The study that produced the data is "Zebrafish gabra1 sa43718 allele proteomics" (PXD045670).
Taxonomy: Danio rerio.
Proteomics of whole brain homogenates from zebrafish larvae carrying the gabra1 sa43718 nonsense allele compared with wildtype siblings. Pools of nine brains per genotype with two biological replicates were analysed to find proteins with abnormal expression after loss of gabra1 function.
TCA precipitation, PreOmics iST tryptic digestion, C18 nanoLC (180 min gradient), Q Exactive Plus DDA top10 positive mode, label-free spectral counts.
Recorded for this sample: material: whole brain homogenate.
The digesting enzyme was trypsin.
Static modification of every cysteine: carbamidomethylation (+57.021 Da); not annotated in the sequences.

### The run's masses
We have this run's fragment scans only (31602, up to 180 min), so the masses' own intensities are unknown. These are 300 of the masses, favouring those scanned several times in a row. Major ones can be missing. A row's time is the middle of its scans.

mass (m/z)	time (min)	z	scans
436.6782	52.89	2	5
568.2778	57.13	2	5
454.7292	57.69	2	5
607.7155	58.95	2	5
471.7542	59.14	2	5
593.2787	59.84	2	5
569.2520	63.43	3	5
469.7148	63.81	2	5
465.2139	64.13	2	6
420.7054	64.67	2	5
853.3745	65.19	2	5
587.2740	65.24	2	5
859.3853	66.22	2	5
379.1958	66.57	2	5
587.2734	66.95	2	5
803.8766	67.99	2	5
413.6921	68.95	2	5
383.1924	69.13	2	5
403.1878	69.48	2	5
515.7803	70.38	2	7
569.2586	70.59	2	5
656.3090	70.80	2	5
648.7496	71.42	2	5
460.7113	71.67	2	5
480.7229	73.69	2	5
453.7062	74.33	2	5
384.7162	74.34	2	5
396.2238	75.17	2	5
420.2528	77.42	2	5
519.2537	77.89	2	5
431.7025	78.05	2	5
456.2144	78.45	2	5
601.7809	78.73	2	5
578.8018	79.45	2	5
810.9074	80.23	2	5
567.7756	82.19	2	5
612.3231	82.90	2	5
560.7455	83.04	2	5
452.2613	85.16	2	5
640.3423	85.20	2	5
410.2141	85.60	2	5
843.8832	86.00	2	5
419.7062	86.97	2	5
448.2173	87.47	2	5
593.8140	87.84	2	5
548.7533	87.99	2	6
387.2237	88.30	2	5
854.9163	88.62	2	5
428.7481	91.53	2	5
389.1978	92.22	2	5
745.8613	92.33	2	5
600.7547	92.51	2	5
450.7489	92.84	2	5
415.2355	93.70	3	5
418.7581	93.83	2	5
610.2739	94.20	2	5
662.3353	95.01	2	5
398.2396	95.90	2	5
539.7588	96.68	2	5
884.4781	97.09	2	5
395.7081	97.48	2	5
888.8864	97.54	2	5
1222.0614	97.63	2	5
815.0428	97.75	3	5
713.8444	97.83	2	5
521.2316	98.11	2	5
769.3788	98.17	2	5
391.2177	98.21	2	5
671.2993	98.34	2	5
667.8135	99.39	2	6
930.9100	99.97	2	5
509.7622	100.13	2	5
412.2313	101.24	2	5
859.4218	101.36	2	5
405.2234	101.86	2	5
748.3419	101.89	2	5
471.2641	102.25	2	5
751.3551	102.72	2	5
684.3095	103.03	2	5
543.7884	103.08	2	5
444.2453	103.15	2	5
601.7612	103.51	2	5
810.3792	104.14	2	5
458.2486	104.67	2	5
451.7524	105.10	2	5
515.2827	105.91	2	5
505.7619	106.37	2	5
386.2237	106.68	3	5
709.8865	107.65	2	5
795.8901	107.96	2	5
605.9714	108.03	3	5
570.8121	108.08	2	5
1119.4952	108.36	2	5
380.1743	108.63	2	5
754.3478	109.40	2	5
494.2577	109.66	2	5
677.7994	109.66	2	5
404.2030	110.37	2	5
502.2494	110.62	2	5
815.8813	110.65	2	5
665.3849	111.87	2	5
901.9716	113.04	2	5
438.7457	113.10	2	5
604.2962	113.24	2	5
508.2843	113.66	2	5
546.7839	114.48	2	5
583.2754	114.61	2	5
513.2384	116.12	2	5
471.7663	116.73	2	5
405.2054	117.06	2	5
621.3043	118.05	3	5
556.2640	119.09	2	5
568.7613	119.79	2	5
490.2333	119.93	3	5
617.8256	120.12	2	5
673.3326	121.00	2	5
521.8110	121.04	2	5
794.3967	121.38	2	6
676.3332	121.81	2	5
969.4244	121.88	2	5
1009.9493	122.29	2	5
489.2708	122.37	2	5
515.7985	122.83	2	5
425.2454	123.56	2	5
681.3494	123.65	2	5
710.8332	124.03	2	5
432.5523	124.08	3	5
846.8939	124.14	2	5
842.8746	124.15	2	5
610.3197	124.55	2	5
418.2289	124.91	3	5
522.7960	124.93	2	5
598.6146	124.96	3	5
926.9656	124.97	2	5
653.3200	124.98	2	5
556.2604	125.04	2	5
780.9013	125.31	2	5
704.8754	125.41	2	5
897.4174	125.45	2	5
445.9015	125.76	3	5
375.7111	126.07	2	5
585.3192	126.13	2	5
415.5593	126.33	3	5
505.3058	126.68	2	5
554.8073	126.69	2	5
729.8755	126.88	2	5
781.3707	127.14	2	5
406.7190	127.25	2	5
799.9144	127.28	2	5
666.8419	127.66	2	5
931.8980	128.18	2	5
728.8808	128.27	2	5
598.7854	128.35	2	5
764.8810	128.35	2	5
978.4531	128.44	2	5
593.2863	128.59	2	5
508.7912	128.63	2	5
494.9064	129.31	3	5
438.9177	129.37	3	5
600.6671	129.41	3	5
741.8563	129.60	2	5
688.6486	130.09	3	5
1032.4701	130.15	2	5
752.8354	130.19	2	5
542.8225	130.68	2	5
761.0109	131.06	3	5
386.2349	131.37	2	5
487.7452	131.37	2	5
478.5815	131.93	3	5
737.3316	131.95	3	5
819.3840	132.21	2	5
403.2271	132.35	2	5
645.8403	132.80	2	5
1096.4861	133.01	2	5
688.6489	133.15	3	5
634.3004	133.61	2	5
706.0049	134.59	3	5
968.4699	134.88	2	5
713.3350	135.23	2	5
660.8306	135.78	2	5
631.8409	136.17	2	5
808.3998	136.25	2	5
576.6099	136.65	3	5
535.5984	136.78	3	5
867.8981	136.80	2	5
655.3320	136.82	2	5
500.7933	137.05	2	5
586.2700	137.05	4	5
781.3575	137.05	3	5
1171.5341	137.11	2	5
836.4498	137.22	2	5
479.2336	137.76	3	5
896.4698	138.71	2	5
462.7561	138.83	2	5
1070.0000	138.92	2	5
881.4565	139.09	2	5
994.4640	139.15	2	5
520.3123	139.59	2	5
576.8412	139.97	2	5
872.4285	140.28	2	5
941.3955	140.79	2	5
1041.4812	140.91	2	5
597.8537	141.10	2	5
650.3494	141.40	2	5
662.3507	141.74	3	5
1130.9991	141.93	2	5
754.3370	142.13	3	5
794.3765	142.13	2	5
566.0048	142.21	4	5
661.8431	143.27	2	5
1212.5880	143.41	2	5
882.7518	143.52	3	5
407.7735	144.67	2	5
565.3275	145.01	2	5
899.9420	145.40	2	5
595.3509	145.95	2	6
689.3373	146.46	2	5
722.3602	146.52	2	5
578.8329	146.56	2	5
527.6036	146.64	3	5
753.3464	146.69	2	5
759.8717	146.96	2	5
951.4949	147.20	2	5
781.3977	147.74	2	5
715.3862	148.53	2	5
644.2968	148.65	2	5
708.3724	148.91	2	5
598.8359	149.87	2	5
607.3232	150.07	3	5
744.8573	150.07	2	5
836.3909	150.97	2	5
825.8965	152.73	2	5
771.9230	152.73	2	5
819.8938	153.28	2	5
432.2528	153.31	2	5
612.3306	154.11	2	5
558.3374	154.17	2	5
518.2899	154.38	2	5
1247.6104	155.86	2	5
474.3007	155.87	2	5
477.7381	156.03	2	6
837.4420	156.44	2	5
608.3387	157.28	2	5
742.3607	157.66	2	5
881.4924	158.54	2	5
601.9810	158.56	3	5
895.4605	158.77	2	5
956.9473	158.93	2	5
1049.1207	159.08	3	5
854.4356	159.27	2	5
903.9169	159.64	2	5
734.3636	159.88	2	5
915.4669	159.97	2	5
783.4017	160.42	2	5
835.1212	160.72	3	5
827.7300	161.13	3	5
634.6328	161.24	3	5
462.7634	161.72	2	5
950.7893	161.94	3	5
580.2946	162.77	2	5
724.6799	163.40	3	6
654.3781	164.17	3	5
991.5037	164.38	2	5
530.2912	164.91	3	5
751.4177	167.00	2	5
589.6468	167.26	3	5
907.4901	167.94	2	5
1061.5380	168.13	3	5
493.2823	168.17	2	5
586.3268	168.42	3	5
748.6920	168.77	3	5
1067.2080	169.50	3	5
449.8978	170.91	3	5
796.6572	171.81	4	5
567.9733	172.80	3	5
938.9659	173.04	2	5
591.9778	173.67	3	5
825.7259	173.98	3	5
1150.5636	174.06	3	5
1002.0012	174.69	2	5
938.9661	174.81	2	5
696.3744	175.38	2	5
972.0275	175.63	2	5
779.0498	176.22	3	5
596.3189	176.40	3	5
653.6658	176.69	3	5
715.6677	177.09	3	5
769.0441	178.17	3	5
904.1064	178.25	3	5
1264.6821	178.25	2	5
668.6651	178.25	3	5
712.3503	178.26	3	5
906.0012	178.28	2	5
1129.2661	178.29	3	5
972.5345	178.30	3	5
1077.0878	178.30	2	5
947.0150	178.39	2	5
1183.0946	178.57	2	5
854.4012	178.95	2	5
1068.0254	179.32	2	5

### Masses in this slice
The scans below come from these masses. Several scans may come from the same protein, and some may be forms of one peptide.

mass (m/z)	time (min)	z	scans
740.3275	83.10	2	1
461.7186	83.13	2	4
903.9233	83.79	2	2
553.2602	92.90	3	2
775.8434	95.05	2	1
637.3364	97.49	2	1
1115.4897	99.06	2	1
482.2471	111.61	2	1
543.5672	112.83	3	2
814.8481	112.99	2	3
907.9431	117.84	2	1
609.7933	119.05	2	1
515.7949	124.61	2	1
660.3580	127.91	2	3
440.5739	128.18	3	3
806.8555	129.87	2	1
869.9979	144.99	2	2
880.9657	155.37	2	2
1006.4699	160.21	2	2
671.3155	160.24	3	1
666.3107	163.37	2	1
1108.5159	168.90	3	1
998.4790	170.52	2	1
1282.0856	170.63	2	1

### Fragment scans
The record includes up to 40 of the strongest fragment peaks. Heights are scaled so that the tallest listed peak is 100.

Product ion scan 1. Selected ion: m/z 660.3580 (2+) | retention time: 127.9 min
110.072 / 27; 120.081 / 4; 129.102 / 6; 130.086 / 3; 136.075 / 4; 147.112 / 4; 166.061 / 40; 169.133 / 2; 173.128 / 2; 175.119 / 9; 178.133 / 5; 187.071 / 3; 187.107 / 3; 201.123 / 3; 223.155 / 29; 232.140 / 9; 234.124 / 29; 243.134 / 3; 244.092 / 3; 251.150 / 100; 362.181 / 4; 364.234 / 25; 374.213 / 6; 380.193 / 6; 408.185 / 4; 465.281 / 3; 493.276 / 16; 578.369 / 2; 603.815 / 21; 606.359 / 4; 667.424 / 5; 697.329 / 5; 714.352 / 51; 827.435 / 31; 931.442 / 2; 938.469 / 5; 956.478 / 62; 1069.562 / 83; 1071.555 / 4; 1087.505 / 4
Candidate: IHIELPNEQAR
Estimated confidence: near certain, 99%
Source protein: 26S proteasome regulatory subunit 10B (psmc6, Q6DRD2)
Peak annotations: 110.072 imm(H), 175.119 y1, 223.155 a2, 243.134 internal-IE, 244.092 internal-NE, 251.150 b2, 362.181 internal-HIE-H2O, 364.234 b3, 374.213 y3, 380.193 internal-HIE, 465.281 a4, 493.276 b4, 578.369 a5, 603.815 y10 2+, 606.359 b5, 697.329 y6-NH3, 714.352 y6, 827.435 y7, 938.469 y8-H2O, 956.478 y8, 1069.562 y9

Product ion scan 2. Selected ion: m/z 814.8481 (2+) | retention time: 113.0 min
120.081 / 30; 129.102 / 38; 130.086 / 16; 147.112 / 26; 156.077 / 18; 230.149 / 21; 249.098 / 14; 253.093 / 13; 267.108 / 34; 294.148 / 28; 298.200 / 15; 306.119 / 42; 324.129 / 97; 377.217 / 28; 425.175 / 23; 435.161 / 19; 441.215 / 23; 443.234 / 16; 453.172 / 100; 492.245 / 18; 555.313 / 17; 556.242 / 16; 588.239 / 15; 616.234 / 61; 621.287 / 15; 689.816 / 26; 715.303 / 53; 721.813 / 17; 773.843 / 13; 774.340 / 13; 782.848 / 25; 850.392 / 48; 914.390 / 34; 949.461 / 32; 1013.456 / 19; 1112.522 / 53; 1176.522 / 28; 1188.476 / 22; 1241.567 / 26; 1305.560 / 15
Candidate: ADHEYVTQEDFM(ox)K
Estimated confidence: near certain, 99%
Source protein: 26S proteasome regulatory subunit 10B (psmc6, Q6DRD2)
Peak annotations: 120.081 imm(F), 129.102 y1-H2O, 130.086 y1-NH3, 147.112 y1, 230.149 y2-CH4SO, 249.098 internal-HE-H2O, 253.093 internal-DH, 267.108 internal-HE, 294.148 y2, 306.119 b3-H2O, 324.129 b3, 377.217 y3-CH4SO, 425.175 a4, 435.161 b4-H2O, 441.215 y3, 453.172 b4, 492.245 y4-CH4SO, 556.242 y4, 588.239 a5, 616.234 b5, 621.287 y5-CH4SO, 689.816 y11-CH4SO 2+, 715.303 b6, 721.813 y11 2+, 782.848 precursor-CH4SO 2+, 850.392 y7-CH4SO, 914.390 y7, 949.461 y8-CH4SO, 1013.456 y8, 1112.522 y9-CH4SO, 1176.522 y9, 1188.476 b10, 1241.567 y10-CH4SO, 1305.560 y10

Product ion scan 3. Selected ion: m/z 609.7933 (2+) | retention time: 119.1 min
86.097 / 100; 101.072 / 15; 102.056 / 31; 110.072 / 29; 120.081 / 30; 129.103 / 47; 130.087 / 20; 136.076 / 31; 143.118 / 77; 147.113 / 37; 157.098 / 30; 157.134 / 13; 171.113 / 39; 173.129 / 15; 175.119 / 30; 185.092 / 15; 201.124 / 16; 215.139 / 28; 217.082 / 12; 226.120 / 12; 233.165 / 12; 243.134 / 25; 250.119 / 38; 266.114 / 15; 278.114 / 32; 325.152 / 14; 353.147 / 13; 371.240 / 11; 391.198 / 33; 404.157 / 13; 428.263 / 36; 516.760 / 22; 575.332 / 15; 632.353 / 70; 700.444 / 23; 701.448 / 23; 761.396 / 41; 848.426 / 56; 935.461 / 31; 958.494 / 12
Candidate: EGPSSEGFGPVR
Estimated confidence: near certain, 99%
Source protein: RNA-binding protein 4.1 (rbm4.1, Q6IQ97)
Peak annotations: 102.056 a1, 120.081 imm(F), 175.119 y1, 266.114 b3-H2O, 353.147 b4-H2O, 371.240 y3, 428.263 y4, 516.760 y10 2+, 575.332 y5, 632.353 y6, 761.396 y7, 848.426 y8, 935.461 y9

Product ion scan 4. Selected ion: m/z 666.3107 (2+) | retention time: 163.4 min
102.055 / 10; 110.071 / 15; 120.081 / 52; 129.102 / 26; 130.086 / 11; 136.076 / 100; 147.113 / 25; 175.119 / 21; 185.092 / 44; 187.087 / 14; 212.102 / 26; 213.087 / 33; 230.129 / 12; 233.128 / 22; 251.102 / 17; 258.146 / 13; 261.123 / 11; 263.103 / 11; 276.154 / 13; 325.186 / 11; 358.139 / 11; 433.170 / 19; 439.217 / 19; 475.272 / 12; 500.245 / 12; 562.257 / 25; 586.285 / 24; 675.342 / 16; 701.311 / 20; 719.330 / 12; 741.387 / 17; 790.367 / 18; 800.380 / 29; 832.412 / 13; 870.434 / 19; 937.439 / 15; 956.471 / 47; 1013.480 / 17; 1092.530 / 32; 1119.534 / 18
Candidate: DPYGVVDFYEK
Estimated confidence: near certain, 99%
Source protein: RNA-binding protein 4.1 (rbm4.1, Q6IQ97)
Peak annotations: 102.055 imm(E), 120.081 imm(F), 129.102 y1-H2O, 130.086 y1-NH3, 136.076 imm(Y), 147.113 y1, 185.092 a2, 213.087 b2, 233.128 internal-PY-CO, 258.146 y2-H2O, 261.123 internal-PY, 263.103 internal-DF, 276.154 y2, 358.139 b3-H2O, 433.170 b4, 439.217 y3, 586.285 y4, 701.311 y5, 800.380 y6, 956.471 y8, 1119.534 y9

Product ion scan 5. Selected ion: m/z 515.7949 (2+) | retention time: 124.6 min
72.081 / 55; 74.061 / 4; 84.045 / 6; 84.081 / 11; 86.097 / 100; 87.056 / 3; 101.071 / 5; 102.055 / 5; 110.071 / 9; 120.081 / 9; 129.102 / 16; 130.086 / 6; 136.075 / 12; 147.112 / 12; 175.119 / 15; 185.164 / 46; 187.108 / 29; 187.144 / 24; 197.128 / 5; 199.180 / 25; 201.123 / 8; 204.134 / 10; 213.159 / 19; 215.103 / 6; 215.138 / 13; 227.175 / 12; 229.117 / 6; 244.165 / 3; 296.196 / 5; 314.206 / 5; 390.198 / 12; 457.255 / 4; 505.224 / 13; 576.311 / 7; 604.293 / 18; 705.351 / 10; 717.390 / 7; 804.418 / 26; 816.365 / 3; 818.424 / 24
Candidate: VLTLVDGEGK
Estimated confidence: near certain, 99%
Source protein: Replication protein A 14 kDa subunit (rpa3, Q7ZUZ6)
Peak annotations: 72.081 imm(V), 74.061 imm(T), 84.045 imm(E-H2O), 84.081 imm(K-NH3), 86.097 imm(L/I), 102.055 imm(E), 129.102 y1-H2O, 130.086 y1-NH3, 147.112 y1, 185.164 a2, 187.108 y2-NH3, 187.144 internal-LT-CO, 197.128 internal-LT-H2O, 204.134 y2, 213.159 b2, 215.103 internal-VD, 215.138 internal-LT, 296.196 b3-H2O, 314.206 b3, 390.198 y4, 457.255 y9-H2O 2+, 505.224 y5, 604.293 y6, 818.424 y8

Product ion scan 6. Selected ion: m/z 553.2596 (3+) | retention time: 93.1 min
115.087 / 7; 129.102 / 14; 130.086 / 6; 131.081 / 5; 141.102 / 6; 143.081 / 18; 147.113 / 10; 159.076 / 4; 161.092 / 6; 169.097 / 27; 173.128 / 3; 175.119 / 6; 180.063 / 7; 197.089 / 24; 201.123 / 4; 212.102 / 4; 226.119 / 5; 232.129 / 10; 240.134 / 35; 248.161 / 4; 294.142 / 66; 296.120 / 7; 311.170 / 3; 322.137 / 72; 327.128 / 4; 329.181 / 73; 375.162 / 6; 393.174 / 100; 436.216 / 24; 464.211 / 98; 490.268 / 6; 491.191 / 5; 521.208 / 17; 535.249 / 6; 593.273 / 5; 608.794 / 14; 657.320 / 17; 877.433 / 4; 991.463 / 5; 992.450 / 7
Candidate: EGASPPQEDSDLERK
Estimated confidence: very likely, 90%
Source protein: Dynein, cytoplasmic 1, intermediate chain 2a-like isoform X1 (dync1i2b, A0A8M3B334)
Peak annotations: 129.102 y1-H2O, 130.086 y1-NH3, 147.113 y1, 159.076 a2, 327.128 b4-H2O, 608.794 y10 2+, 657.320 y11 2+, 991.463 y8

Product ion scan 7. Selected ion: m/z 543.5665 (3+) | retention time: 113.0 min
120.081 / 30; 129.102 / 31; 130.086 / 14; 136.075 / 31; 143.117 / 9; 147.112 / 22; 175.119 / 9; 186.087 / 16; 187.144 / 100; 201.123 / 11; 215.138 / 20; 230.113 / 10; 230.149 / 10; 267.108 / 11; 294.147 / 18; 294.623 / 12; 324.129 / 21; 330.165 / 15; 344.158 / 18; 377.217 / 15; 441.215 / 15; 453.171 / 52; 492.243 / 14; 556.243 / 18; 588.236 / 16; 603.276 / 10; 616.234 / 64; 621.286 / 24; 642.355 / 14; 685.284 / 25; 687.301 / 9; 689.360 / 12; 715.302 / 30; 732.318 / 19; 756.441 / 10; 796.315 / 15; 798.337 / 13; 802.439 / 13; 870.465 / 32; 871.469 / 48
Same neutral mass as scan 2, at another charge and at about the same time. Shared peaks include scan 2's b3, b4, b5, b6, y1, y2, y3 and y4.
Candidate: ADHEYVTQEDFM(ox)K
Estimated confidence: near certain, 99%
Source protein: 26S proteasome regulatory subunit 10B (psmc6, Q6DRD2)
Peak annotations: 120.081 imm(F), 129.102 y1-H2O, 130.086 y1-NH3, 136.075 imm(Y), 147.112 y1, 201.123 internal-VT, 230.113 internal-TQ, 230.149 y2-CH4SO, 267.108 internal-HE, 294.147 y2, 324.129 b3, 377.217 y3-CH4SO, 441.215 y3, 453.171 b4, 492.243 y4-CH4SO, 556.243 y4, 588.236 a5, 616.234 b5, 621.286 y5-CH4SO, 685.284 y5, 715.302 b6, 796.315 y6-NH3, 798.337 b7-H2O

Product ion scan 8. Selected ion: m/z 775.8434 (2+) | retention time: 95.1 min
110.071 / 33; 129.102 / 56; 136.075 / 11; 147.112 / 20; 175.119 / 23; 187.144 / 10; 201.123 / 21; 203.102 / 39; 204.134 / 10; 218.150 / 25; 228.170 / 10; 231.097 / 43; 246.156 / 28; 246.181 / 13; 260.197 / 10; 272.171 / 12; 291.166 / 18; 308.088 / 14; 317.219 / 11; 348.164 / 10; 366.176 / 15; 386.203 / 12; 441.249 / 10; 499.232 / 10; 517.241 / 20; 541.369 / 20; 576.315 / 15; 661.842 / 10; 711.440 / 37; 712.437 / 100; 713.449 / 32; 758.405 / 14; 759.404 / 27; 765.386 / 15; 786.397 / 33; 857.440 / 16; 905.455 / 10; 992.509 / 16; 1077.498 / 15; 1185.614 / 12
Candidate: TEENGDSTEAAEVKA
Estimated confidence: very likely, 90%
Source protein: Prothymosin alpha (si:ch211-222l21.1, E7F290)
Peak annotations: 201.123 y2-NH3, 203.102 a2, 218.150 y2, 231.097 b2, 317.219 y3, 905.455 y9, 1077.498 y11
Probable second peptide in the scan: EVHSQLAPGQEEVK (2+), giving 147.112 y1, 246.181 y2, 366.176 b3, 765.386 b7, 786.397 y7, 857.440 y8, 1185.614 y11

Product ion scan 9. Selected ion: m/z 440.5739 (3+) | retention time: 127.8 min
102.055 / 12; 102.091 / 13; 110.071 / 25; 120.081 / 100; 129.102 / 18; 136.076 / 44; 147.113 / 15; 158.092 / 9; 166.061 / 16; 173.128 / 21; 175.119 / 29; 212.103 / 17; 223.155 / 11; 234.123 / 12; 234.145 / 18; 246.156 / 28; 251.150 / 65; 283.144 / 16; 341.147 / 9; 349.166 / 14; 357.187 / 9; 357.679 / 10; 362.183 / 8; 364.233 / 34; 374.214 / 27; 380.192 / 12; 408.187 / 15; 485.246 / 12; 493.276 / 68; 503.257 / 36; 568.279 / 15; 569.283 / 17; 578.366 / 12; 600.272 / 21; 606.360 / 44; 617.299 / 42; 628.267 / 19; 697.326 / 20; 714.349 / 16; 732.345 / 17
Same neutral mass as scan 1, in a different charge state and at about the same time. Recurring here: that scan's b2, b3, b4, b5, y1, y3 and y6.
Candidate: IHIELPNEQAR
Estimated confidence: near certain, 99%
Source protein: 26S proteasome regulatory subunit 10B (psmc6, Q6DRD2)
Peak annotations: 102.055 imm(E), 110.071 imm(H), 158.092 y1-NH3, 175.119 y1, 212.103 internal-PN, 223.155 a2, 246.156 y2, 251.150 b2, 341.147 internal-PNE, 349.166 y6-NH3 2+, 357.187 y3-NH3, 357.679 y6 2+, 362.183 internal-HIE-H2O, 364.233 b3, 374.214 y3, 380.192 internal-HIE, 485.246 y4-H2O, 493.276 b4, 503.257 y4, 578.366 a5, 600.272 y5-NH3, 606.360 b5, 617.299 y5, 697.326 y6-NH3, 714.349 y6

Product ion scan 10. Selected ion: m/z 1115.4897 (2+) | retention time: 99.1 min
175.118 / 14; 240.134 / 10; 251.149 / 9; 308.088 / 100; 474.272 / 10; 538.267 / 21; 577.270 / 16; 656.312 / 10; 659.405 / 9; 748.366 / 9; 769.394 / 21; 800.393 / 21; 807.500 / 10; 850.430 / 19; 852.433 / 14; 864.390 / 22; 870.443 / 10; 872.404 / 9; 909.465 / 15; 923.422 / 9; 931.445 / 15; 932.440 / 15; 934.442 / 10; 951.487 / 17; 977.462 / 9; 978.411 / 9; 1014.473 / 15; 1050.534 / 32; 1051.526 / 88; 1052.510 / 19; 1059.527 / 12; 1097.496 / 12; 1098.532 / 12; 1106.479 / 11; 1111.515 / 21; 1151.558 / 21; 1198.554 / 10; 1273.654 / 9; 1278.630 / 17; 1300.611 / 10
Candidate: DSQKEEDEASPHELTEEEK
Estimated confidence: toss-up, 60%
Source protein: Dynein, cytoplasmic 1, intermediate chain 2a-like isoform X1 (dync1i2b, A0A8M3B334), if the peptide is right
Peak annotations: 748.366 y6, 1014.473 y8, 1106.479 precursor-H2O 2+, 1111.515 y9, 1198.554 y10

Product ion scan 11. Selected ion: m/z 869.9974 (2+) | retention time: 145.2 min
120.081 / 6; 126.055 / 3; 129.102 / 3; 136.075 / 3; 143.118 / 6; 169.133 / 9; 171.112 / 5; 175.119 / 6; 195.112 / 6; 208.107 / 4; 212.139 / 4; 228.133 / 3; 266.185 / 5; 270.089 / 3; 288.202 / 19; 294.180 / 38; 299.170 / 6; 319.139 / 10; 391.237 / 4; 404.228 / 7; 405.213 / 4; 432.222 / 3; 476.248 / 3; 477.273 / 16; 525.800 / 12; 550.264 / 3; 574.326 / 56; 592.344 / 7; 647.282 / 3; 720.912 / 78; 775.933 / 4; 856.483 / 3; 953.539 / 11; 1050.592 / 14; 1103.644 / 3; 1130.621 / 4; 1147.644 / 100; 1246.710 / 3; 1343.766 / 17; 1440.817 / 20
Candidate: AVQPPVPPPPTSTPVVR
Estimated confidence: near certain, 99%
Source protein: RNA-binding protein 4.1 (rbm4.1, Q6IQ97)
Peak annotations: 143.118 a2, 171.112 b2, 175.119 y1, 195.112 internal-PP, 228.133 internal-VQ, 294.180 internal-PPV, 299.170 b3, 476.248 b5-NH3, 477.273 y9 2+, 525.800 y10 2+, 574.326 y11 2+, 592.344 b6, 720.912 y14 2+, 775.933 y15-H2O 2+, 856.483 y8, 953.539 y9, 1050.592 y10, 1130.621 y11-NH3, 1147.644 y11, 1246.710 y12, 1343.766 y13, 1440.817 y14

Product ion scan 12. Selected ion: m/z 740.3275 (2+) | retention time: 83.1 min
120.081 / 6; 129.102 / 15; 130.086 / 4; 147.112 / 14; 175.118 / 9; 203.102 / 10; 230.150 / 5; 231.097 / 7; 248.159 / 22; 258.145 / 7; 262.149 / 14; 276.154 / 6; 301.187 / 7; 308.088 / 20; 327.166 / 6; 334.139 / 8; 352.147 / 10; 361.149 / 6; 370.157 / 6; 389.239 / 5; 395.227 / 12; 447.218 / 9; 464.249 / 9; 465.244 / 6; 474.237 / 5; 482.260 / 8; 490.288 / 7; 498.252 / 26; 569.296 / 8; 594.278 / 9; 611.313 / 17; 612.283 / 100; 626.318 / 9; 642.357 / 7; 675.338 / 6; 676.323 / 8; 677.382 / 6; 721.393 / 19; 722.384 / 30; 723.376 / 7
Candidate: TEENGDSTEAAEVK
Estimated confidence: toss-up, 60%
Source protein: Prothymosin alpha (si:ch211-222l21.1, E7F290), if the peptide is right
Peak annotations: 129.102 y1-H2O, 130.086 y1-NH3, 147.112 y1, 203.102 a2, 231.097 b2

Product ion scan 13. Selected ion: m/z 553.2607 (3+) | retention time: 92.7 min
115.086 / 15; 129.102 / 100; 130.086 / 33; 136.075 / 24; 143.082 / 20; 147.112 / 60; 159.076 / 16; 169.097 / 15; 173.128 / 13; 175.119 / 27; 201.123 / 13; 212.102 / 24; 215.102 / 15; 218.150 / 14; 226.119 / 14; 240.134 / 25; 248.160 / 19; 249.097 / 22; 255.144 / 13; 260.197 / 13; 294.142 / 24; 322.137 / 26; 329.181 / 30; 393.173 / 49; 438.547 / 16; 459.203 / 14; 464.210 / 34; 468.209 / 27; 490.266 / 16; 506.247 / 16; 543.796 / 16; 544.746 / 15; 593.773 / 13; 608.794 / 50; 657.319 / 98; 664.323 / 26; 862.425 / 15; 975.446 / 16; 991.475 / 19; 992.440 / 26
Same precursor as scan 6 and at about the same time. Recurring here: that scan's y1, y8, y10 2+ and y11 2+.
Candidate: EGASPPQEDSDLERK
Estimated confidence: very likely, 90%
Source protein: Dynein, cytoplasmic 1, intermediate chain 2a-like isoform X1 (dync1i2b, A0A8M3B334)
Peak annotations: 129.102 y1-H2O, 130.086 y1-NH3, 147.112 y1, 159.076 a2, 608.794 y10 2+, 657.319 y11 2+, 862.425 y7, 991.475 y8

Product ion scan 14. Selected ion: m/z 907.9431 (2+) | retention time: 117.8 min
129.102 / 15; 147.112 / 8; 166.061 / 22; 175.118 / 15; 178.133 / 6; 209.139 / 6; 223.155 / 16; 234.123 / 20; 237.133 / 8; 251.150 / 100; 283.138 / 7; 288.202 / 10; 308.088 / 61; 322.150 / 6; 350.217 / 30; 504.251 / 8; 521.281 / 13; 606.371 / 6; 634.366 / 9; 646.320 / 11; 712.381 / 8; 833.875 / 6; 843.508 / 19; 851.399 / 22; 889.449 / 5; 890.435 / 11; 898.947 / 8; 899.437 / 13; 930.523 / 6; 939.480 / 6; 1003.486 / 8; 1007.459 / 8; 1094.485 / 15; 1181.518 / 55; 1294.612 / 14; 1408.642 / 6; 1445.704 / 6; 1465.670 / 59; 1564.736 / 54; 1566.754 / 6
Candidate: LHVGNISSSCTNQELR
Estimated confidence: near certain, 99%
Source protein: RNA-binding protein 4.1 (rbm4.1, Q6IQ97)
Peak annotations: 175.118 y1, 209.139 internal-HV-CO, 223.155 a2, 237.133 internal-HV, 251.150 b2, 288.202 y2, 350.217 b3, 504.251 b5-NH3, 521.281 b5, 606.371 a6, 634.366 b6, 851.399 y15 2+, 899.437 precursor-NH3 2+, 1007.459 y8, 1094.485 y9, 1181.518 y10, 1294.612 y11, 1408.642 y12, 1465.670 y13, 1564.736 y14

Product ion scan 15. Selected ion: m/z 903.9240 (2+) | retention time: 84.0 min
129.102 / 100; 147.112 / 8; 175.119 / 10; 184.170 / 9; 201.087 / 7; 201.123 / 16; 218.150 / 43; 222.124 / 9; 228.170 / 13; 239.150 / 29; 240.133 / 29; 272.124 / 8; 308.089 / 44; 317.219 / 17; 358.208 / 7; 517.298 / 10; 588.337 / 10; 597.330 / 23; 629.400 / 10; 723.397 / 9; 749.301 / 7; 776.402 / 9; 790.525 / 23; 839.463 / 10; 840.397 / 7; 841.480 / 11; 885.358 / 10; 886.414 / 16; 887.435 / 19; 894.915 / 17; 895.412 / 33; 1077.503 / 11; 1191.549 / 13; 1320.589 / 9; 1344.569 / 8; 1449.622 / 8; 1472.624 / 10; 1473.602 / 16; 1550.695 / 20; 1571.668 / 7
Compared with scan 8, this peptide measures about 256.16 Da heavier. The peaks in common include scan 8's y2, y3 and y11.
Candidate: QKTEENGDSTEAAEVKA
Estimated confidence: near certain, 99%
Source protein: Prothymosin alpha (si:ch211-222l21.1, E7F290)
Peak annotations: 201.087 internal-EA, 201.123 y2-NH3, 218.150 y2, 228.170 internal-VK, 239.150 b2-H2O, 240.133 b2-NH3, 272.124 internal-EAA, 317.219 y3, 358.208 b3, 517.298 y5, 588.337 y6, 885.358 b8-NH3, 894.915 precursor-H2O 2+, 895.412 precursor-NH3 2+, 1077.503 y11, 1191.549 y12, 1320.589 y13, 1449.622 y14, 1472.624 b14-H2O, 1473.602 b14-NH3, 1550.695 y15, 1571.668 b15-H2O

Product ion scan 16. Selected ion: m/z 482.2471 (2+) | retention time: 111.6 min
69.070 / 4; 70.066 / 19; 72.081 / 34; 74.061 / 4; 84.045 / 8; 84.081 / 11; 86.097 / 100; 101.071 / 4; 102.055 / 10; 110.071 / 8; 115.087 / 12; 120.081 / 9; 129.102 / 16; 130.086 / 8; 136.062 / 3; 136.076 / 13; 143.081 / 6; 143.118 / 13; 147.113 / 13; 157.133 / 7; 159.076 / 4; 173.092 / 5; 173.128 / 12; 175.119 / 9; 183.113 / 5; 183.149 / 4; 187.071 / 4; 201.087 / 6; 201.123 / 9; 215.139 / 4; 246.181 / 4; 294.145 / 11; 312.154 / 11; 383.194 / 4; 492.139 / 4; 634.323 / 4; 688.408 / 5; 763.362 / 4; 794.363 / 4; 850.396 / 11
Candidate: ISECDIVK
Estimated confidence: near certain, 98%
Source protein: RNA-binding protein 4.1 (rbm4.1, Q6IQ97)
Peak annotations: 72.081 imm(V), 84.045 imm(E-H2O), 84.081 imm(K-NH3), 86.097 imm(L/I), 102.055 imm(E), 129.102 y1-H2O, 130.086 y1-NH3, 147.113 y1, 173.128 a2, 183.113 b2-H2O, 201.123 b2, 246.181 y2, 312.154 b3-H2O, 492.139 internal-SECD, 634.323 y5, 763.362 y6, 850.396 y7

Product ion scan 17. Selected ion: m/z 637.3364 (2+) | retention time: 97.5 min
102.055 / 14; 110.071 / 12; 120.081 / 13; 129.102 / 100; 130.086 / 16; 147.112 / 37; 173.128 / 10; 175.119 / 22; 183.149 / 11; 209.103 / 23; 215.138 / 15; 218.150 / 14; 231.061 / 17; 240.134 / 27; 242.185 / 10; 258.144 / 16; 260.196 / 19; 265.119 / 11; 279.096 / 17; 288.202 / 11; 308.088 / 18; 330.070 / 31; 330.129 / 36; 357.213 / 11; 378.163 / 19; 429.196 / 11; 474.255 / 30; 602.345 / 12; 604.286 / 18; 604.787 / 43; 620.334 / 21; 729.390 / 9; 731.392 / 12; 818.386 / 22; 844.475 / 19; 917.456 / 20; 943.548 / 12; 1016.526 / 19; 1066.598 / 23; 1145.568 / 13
Candidate: KEVVEEAAEAAK
Estimated confidence: near certain, 99%
Source protein: Prothymosin alpha (si:ch211-222l21.1, E7F290)
Peak annotations: 102.055 imm(E), 129.102 y1-H2O, 130.086 y1-NH3, 147.112 y1, 218.150 y2, 240.134 b2-H2O, 258.144 b2, 330.129 internal-EEA, 357.213 b3, 429.196 internal-VEEA, 818.386 y8, 917.456 y9, 1016.526 y10, 1145.568 y11

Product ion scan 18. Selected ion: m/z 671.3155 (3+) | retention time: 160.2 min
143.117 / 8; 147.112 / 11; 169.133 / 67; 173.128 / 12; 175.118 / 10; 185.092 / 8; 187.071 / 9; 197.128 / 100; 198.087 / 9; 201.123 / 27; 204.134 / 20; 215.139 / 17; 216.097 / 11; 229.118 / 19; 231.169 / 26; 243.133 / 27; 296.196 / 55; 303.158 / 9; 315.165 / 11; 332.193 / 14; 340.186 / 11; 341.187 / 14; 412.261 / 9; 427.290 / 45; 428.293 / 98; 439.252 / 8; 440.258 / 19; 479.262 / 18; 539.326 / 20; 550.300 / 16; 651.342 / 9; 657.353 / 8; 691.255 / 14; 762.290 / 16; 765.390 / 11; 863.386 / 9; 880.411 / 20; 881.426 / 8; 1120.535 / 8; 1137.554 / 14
Candidate: VEDAM(ox)EAISGLDNTAFQGK
Estimated confidence: near certain, 99%
Source protein: RNA-binding protein 4.1 (rbm4.1, Q6IQ97)
Peak annotations: 147.112 y1, 201.123 a2, 204.134 y2, 229.118 b2, 315.165 y3-NH3, 332.193 y3, 479.262 y4, 550.300 y5, 651.342 y6, 691.255 b6, 762.290 b7, 765.390 y7, 863.386 y8-NH3, 880.411 y8, 1120.535 y11-NH3, 1137.554 y11

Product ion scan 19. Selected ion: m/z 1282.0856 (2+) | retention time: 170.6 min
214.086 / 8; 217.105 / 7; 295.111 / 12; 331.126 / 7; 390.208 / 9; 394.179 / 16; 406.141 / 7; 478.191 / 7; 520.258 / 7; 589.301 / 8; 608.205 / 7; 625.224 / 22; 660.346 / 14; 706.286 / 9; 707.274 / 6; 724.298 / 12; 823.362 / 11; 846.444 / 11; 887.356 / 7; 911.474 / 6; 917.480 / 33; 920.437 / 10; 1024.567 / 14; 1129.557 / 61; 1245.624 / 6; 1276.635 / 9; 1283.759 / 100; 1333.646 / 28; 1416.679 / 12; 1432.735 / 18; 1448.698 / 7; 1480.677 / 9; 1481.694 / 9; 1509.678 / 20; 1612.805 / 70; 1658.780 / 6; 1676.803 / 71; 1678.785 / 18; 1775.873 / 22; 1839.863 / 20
Candidate: DSQFM(ox)VYPVM(ox)GFPDASVAQASQR
Estimated confidence: near certain, 99%
Source protein: Protein SSUH2 homolog (ssuh2, Q08C76)
Peak annotations: 295.111 internal-FM(ox), 331.126 b3, 390.208 y3, 394.179 internal-FM(ox)V, 478.191 b4, 589.301 y5, 608.205 b5-NH3, 625.224 b5, 660.346 y6, 706.286 b6-H2O, 707.274 b6-NH3, 724.298 b6, 823.362 b7-CH4SO, 846.444 y8, 887.356 b7, 917.480 y9, 920.437 y17 2+, 1129.557 y11, 1276.635 y12, 1333.646 y13, 1416.679 y14-CH4SO, 1480.677 y14, 1612.805 y16-CH4SO, 1658.780 y16-H2O, 1676.803 y16, 1775.873 y17-CH4SO, 1839.863 y17

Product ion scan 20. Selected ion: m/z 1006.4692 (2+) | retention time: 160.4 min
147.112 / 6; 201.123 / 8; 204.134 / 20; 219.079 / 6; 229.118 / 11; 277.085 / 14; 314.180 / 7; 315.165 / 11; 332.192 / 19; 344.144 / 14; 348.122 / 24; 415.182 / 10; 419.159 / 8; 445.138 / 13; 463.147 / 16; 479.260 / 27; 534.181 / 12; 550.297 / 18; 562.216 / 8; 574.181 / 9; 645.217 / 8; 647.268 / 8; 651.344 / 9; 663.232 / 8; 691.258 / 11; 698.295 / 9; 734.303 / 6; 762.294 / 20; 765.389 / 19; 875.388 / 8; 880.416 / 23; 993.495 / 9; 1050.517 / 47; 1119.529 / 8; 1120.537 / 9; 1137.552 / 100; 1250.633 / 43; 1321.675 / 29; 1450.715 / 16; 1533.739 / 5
Same neutral mass as scan 18, in a different charge state and at about the same time. The peaks in common include scan 18's y2, y3, y4, y5, y6, y7, y8 and y11.
Candidate: VEDAM(ox)EAISGLDNTAFQGK
Estimated confidence: near certain, 99%
Source protein: RNA-binding protein 4.1 (rbm4.1, Q6IQ97)
Peak annotations: 147.112 y1, 201.123 a2, 204.134 y2, 219.079 internal-AM(ox), 229.118 b2, 277.085 internal-M(ox)E, 314.180 y3-H2O, 315.165 y3-NH3, 332.192 y3, 344.144 b3, 348.122 internal-AM(ox)E, 415.182 b4, 419.159 internal-AM(ox)EA, 463.147 internal-EDAM(ox), 479.260 y4, 550.297 y5, 562.216 b5, 651.344 y6, 691.258 b6, 698.295 b7-CH4SO, 734.303 a7, 762.294 b7, 765.389 y7, 880.416 y8, 993.495 y9, 1050.517 y10, 1137.552 y11, 1250.633 y12, 1321.675 y13, 1450.715 y14

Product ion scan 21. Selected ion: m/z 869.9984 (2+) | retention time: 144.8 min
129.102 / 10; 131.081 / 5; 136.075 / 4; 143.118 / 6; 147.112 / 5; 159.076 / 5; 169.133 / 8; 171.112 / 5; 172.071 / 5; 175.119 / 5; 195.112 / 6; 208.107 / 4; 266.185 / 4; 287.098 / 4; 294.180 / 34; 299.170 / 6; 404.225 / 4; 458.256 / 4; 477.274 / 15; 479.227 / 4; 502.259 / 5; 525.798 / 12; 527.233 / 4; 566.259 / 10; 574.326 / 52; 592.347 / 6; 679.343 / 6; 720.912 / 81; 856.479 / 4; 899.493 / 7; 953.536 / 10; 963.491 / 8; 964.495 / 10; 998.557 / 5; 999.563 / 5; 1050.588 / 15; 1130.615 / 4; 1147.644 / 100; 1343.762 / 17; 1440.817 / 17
The same precursor as scan 11 and at about the same time. Recurring here: that scan's y9 2+, y10, y10 2+, y11, y11 2+, y13, y14 and y14 2+.
Candidate: AVQPPVPPPPTSTPVVR
Estimated confidence: near certain, 99%
Source protein: RNA-binding protein 4.1 (rbm4.1, Q6IQ97)
Peak annotations: 143.118 a2, 171.112 b2, 175.119 y1, 195.112 internal-PP, 294.180 internal-PPV, 299.170 b3, 477.274 y9 2+, 525.798 y10 2+, 574.326 y11 2+, 592.347 b6, 720.912 y14 2+, 856.479 y8, 953.536 y9, 1050.588 y10, 1130.615 y11-NH3, 1147.644 y11, 1343.762 y13, 1440.817 y14

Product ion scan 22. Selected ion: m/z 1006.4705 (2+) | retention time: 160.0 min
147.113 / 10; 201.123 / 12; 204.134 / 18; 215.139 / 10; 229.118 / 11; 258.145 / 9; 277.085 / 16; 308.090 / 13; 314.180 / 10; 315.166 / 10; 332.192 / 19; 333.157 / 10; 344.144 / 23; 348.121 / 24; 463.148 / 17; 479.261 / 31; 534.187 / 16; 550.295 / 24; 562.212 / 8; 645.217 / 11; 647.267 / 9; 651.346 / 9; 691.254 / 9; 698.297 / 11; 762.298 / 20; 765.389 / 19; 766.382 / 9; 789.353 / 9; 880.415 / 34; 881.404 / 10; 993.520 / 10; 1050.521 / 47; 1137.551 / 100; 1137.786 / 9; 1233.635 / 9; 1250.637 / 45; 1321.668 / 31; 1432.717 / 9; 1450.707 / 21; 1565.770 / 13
The same neutral mass as scan 18, at another charge and at about the same time. The peaks in common include scan 18's y2, y3, y4, y5, y6, y7, y8 and y11.
Candidate: VEDAM(ox)EAISGLDNTAFQGK
Estimated confidence: near certain, 99%
Source protein: RNA-binding protein 4.1 (rbm4.1, Q6IQ97)
Peak annotations: 147.113 y1, 201.123 a2, 204.134 y2, 229.118 b2, 258.145 internal-ISG, 277.085 internal-M(ox)E, 314.180 y3-H2O, 315.166 y3-NH3, 332.192 y3, 333.157 internal-FQG, 344.144 b3, 348.121 internal-AM(ox)E, 463.148 internal-EDAM(ox), 479.261 y4, 550.295 y5, 562.212 b5, 651.346 y6, 691.254 b6, 698.297 b7-CH4SO, 762.298 b7, 765.389 y7, 880.415 y8, 1050.521 y10, 1137.551 y11, 1250.637 y12, 1321.668 y13, 1432.717 y14-H2O, 1450.707 y14

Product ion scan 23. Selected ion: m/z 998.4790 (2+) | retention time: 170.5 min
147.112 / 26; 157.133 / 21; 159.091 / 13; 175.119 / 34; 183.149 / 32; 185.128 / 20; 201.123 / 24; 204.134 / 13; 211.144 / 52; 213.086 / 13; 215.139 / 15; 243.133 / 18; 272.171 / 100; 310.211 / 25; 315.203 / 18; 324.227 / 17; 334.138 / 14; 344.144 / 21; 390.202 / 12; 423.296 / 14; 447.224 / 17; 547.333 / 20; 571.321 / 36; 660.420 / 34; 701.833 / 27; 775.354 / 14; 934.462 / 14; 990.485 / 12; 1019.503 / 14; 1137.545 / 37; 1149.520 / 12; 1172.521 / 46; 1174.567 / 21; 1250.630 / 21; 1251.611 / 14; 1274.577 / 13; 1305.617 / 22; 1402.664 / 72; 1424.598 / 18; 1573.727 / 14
Candidate: ALFDFPGNDDEDLPFRK
Estimated confidence: very likely, 90%
Peak annotations: 147.112 y1, 157.133 a2, 185.128 b2, 447.224 b4, 547.333 y4, 660.420 y5, 701.833 y12 2+, 775.354 y13 2+, 1019.503 y8, 1305.617 y11, 1402.664 y12

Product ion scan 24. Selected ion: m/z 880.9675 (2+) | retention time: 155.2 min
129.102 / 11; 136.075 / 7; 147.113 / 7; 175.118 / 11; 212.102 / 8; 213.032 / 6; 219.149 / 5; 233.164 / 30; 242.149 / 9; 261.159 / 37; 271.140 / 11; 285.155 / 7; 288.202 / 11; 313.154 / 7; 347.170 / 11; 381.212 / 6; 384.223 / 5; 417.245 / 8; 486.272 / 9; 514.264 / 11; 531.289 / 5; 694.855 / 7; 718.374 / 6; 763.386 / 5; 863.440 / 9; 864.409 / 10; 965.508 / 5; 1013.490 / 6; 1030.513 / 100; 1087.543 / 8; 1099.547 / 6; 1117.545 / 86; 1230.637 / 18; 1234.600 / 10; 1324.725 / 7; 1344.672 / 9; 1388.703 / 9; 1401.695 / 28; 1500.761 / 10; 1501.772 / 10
Candidate: IFVGNLSPNTTAEEIR
Estimated confidence: very likely, 90%
Source protein: RNA-binding protein 4.1 (rbm4.1, Q6IQ97)
Peak annotations: 175.118 y1, 212.102 internal-PN, 233.164 a2, 261.159 b2, 271.140 internal-VGN, 285.155 internal-GNL, 288.202 y2, 384.223 internal-VGNL, 417.245 b4, 514.264 b5-NH3, 531.289 b5, 718.374 y6, 1013.490 y9-NH3, 1030.513 y9, 1099.547 y10-H2O, 1117.545 y10, 1230.637 y11, 1344.672 b13, 1401.695 y13, 1500.761 y14, 1501.772 y14 M+1

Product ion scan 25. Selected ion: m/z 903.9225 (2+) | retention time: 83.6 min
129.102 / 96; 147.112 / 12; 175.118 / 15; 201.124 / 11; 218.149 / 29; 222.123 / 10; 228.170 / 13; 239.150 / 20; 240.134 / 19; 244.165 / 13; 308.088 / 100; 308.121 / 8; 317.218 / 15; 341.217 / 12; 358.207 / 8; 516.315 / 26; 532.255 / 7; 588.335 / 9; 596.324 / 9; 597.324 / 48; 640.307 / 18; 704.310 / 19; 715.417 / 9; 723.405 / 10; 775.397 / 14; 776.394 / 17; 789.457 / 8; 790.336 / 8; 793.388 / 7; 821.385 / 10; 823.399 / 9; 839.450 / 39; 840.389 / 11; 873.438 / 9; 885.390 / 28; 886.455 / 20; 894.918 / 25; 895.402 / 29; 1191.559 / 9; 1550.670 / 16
Same precursor as scan 15 and at about the same time. Recurring here: that scan's b3, y2, y3, y6, y12 and y15.
Candidate: QKTEENGDSTEAAEVKA
Estimated confidence: very likely, 90%
Source protein: Prothymosin alpha (si:ch211-222l21.1, E7F290)
Peak annotations: 201.124 y2-NH3, 218.149 y2, 239.150 b2-H2O, 240.134 b2-NH3, 317.218 y3, 358.207 b3, 588.335 y6, 894.918 precursor-H2O 2+, 895.402 precursor-NH3 2+, 1191.559 y12, 1550.670 y15

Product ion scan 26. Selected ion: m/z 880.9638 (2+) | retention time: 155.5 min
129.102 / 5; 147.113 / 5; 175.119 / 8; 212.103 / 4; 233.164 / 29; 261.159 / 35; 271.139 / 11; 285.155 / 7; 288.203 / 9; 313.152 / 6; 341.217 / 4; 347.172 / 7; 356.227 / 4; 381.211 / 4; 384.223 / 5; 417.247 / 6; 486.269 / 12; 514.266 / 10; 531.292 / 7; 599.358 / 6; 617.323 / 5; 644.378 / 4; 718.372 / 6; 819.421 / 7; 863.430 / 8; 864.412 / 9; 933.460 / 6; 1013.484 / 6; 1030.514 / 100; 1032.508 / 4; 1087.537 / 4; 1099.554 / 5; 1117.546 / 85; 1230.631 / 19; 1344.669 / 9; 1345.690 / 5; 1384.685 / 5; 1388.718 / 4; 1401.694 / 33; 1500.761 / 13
The same precursor as scan 24 and at about the same time. The peaks in common include that scan's y1, y2, y6, y9, y10, y11, y13 and y14.
Candidate: IFVGNLSPNTTAEEIR
Estimated confidence: near certain, 99%
Source protein: RNA-binding protein 4.1 (rbm4.1, Q6IQ97)
Peak annotations: 175.119 y1, 212.103 internal-PN, 233.164 a2, 261.159 b2, 271.139 internal-VGN, 285.155 internal-GNL, 288.203 y2, 313.152 internal-PNT, 384.223 internal-VGNL, 417.247 b4, 514.266 b5-NH3, 531.292 b5, 617.323 y5, 644.378 b6, 718.372 y6, 819.421 y7, 933.460 y8, 1013.484 y9-NH3, 1030.514 y9, 1117.546 y10, 1230.631 y11, 1344.669 b13, 1401.694 y13, 1500.761 y14

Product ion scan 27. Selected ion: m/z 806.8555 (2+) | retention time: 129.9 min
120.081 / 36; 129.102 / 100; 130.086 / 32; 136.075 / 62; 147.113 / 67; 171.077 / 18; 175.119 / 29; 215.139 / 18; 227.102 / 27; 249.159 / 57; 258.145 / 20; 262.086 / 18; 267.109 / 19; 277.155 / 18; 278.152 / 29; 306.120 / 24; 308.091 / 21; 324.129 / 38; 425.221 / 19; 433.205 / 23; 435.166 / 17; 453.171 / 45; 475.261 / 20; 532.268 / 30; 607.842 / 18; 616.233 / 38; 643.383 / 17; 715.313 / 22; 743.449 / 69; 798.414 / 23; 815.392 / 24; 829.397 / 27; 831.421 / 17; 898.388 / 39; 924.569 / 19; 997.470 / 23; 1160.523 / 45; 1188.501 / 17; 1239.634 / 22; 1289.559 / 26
Compared with scan 7, this peptide measures about 15.98 Da lighter. Recurring here: scan 7's b3, b4, b5 and y1.
Candidate: ADHEYVTQEDFMK
Estimated confidence: near certain, 99%
Source protein: 26S proteasome regulatory subunit 10B (psmc6, Q6DRD2)
Peak annotations: 120.081 imm(F), 129.102 y1-H2O, 130.086 y1-NH3, 136.075 imm(Y), 147.113 y1, 267.109 internal-HE, 278.152 y2, 306.120 b3-H2O, 324.129 b3, 425.221 y3, 435.166 b4-H2O, 453.171 b4, 616.233 b5, 898.388 y7, 997.470 y8, 1160.523 y9, 1289.559 y10

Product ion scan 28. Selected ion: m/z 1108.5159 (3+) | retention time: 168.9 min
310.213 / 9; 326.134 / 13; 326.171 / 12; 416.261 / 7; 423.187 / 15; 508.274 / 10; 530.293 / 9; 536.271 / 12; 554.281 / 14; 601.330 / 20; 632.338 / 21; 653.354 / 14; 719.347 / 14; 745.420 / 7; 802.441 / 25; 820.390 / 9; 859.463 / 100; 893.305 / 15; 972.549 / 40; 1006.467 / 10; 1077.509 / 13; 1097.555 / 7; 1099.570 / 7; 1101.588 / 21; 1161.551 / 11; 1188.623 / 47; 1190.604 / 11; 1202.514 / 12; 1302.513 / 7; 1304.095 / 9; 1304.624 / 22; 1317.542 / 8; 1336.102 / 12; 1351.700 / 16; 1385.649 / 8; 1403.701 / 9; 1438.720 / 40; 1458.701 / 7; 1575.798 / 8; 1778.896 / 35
Candidate: EVDPLVYNM(ox)SHEDPGSVSYSEIGGLSEQIR
Estimated confidence: very likely, 90%
Source protein: 26S proteasome regulatory subunit 10B (psmc6, Q6DRD2)
Peak annotations: 310.213 internal-PLV, 326.134 b3-H2O, 326.171 internal-DPL, 416.261 y3, 423.187 b4-H2O, 536.271 b5-H2O, 554.281 b5, 632.338 y5, 653.354 b6, 745.420 y6, 802.441 y7, 859.463 y8, 972.549 y9, 1077.509 b9, 1101.588 y10, 1188.623 y11, 1304.095 y24-CH4SO 2+, 1336.102 y24 2+, 1351.700 y12, 1385.649 y25 2+, 1438.720 y13, 1778.896 y17

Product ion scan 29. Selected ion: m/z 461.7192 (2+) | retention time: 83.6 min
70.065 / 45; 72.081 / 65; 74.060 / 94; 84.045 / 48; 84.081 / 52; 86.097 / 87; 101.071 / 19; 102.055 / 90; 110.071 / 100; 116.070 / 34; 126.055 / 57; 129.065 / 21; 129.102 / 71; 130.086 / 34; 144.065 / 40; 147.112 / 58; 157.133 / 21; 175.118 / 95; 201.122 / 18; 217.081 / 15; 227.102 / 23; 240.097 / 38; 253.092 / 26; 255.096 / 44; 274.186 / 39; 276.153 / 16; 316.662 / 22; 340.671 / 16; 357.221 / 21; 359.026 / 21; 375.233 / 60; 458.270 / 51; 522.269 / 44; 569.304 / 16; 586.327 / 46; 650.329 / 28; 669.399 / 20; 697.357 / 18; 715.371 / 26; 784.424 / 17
Candidate: (ac)-TEQM(ox)TVR
Estimated confidence: near certain, 99%
Source protein: Small ribosomal subunit protein RACK1 (gnb2l1, O42248)
Peak annotations: 72.081 imm(V), 74.060 imm(T), 84.045 imm(E-H2O), 101.071 imm(Q), 102.055 imm(E), 116.070 a1, 144.065 b1, 175.118 y1, 255.096 b2-H2O, 274.186 y2, 316.662 y5-H2O 2+, 357.221 y3-H2O, 375.233 y3, 458.270 y4-CH4SO, 522.269 y4, 586.327 y5-CH4SO, 650.329 y5, 715.371 y6-CH4SO

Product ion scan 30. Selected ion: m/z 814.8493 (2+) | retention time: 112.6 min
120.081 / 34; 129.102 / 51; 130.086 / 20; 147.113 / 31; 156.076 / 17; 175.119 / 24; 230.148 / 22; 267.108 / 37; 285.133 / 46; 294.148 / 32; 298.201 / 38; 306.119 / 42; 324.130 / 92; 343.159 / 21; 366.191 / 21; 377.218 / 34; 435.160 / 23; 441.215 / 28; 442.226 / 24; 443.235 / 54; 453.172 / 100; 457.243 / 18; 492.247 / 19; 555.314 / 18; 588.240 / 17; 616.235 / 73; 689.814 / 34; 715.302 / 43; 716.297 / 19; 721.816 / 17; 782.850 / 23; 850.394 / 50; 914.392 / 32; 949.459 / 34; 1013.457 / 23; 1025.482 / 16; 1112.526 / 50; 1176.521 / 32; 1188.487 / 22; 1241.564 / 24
The same precursor as scan 2 and at about the same time. Recurring here: that scan's b10, y1, y2, y3, y7, y8, y9 and y11 2+.
Candidate: ADHEYVTQEDFM(ox)K
Estimated confidence: near certain, 99%
Source protein: 26S proteasome regulatory subunit 10B (psmc6, Q6DRD2)
Peak annotations: 120.081 imm(F), 129.102 y1-H2O, 130.086 y1-NH3, 147.113 y1, 230.148 y2-CH4SO, 267.108 internal-HE, 294.148 y2, 306.119 b3-H2O, 324.130 b3, 377.218 y3-CH4SO, 435.160 b4-H2O, 441.215 y3, 453.172 b4, 492.247 y4-CH4SO, 588.240 a5, 616.235 b5, 689.814 y11-CH4SO 2+, 715.302 b6, 721.816 y11 2+, 782.850 precursor-CH4SO 2+, 850.394 y7-CH4SO, 914.392 y7, 949.459 y8-CH4SO, 1013.457 y8, 1112.526 y9-CH4SO, 1176.521 y9, 1188.487 b10, 1241.564 y10-CH4SO

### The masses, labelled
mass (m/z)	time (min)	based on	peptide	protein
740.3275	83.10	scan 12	TEENGDSTEAAEVK (uncertain)	si:ch211-222l21.1, if the peptide is right
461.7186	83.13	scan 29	(ac)-TEQM(ox)TVR	gnb2l1
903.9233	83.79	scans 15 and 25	QKTEENGDSTEAAEVKA	si:ch211-222l21.1
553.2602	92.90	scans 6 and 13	EGASPPQEDSDLERK	dync1i2b
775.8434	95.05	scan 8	TEENGDSTEAAEVKA	si:ch211-222l21.1
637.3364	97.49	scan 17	KEVVEEAAEAAK	si:ch211-222l21.1
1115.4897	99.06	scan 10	DSQKEEDEASPHELTEEEK (uncertain)	dync1i2b, if the peptide is right
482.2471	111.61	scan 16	ISECDIVK	rbm4.1
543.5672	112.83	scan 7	ADHEYVTQEDFM(ox)K	psmc6
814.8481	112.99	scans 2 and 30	ADHEYVTQEDFM(ox)K	psmc6
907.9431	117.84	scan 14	LHVGNISSSCTNQELR	rbm4.1
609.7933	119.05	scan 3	EGPSSEGFGPVR	rbm4.1
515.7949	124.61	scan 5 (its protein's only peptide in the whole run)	VLTLVDGEGK	rpa3 (rests on one peptide)
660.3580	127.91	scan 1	IHIELPNEQAR	psmc6
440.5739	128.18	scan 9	IHIELPNEQAR	psmc6
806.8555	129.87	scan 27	ADHEYVTQEDFMK	psmc6
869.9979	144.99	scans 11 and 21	AVQPPVPPPPTSTPVVR	rbm4.1
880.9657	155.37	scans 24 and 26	IFVGNLSPNTTAEEIR	rbm4.1
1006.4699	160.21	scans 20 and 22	VEDAM(ox)EAISGLDNTAFQGK	rbm4.1
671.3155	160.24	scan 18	VEDAM(ox)EAISGLDNTAFQGK	rbm4.1
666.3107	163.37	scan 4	DPYGVVDFYEK	rbm4.1
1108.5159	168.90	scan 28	EVDPLVYNM(ox)SHEDPGSVSYSEIGGLSEQIR	psmc6
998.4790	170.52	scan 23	ALFDFPGNDDEDLPFRK	-
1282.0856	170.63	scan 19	DSQFM(ox)VYPVM(ox)GFPDASVAQASQR	ssuh2

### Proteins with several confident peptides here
- Scans 1, 2, 7, 9, 27, 28 and 30: 3 peptides of 26S proteasome regulatory subunit 10B (psmc6, Q6DRD2). These scans cover residues 114-143, 299-309 and 357-369 of its 389 residues.
- Scans 3, 4, 11, 14, 16, 18, 20, 21, 22, 24 and 26: 7 peptides of RNA-binding protein 4.1 (rbm4.1, Q6IQ97). These scans cover residues 4-19, 28-35, 80-95, 121-139, 185-196, 299-309 and 325-341 of its 419 residues.
- Scans 8, 15, 17 and 25: 3 peptides of Prothymosin alpha (si:ch211-222l21.1, E7F290). These scans cover residues 23-34 and 107-123 of its 123 residues. Scan 12 may belong here too.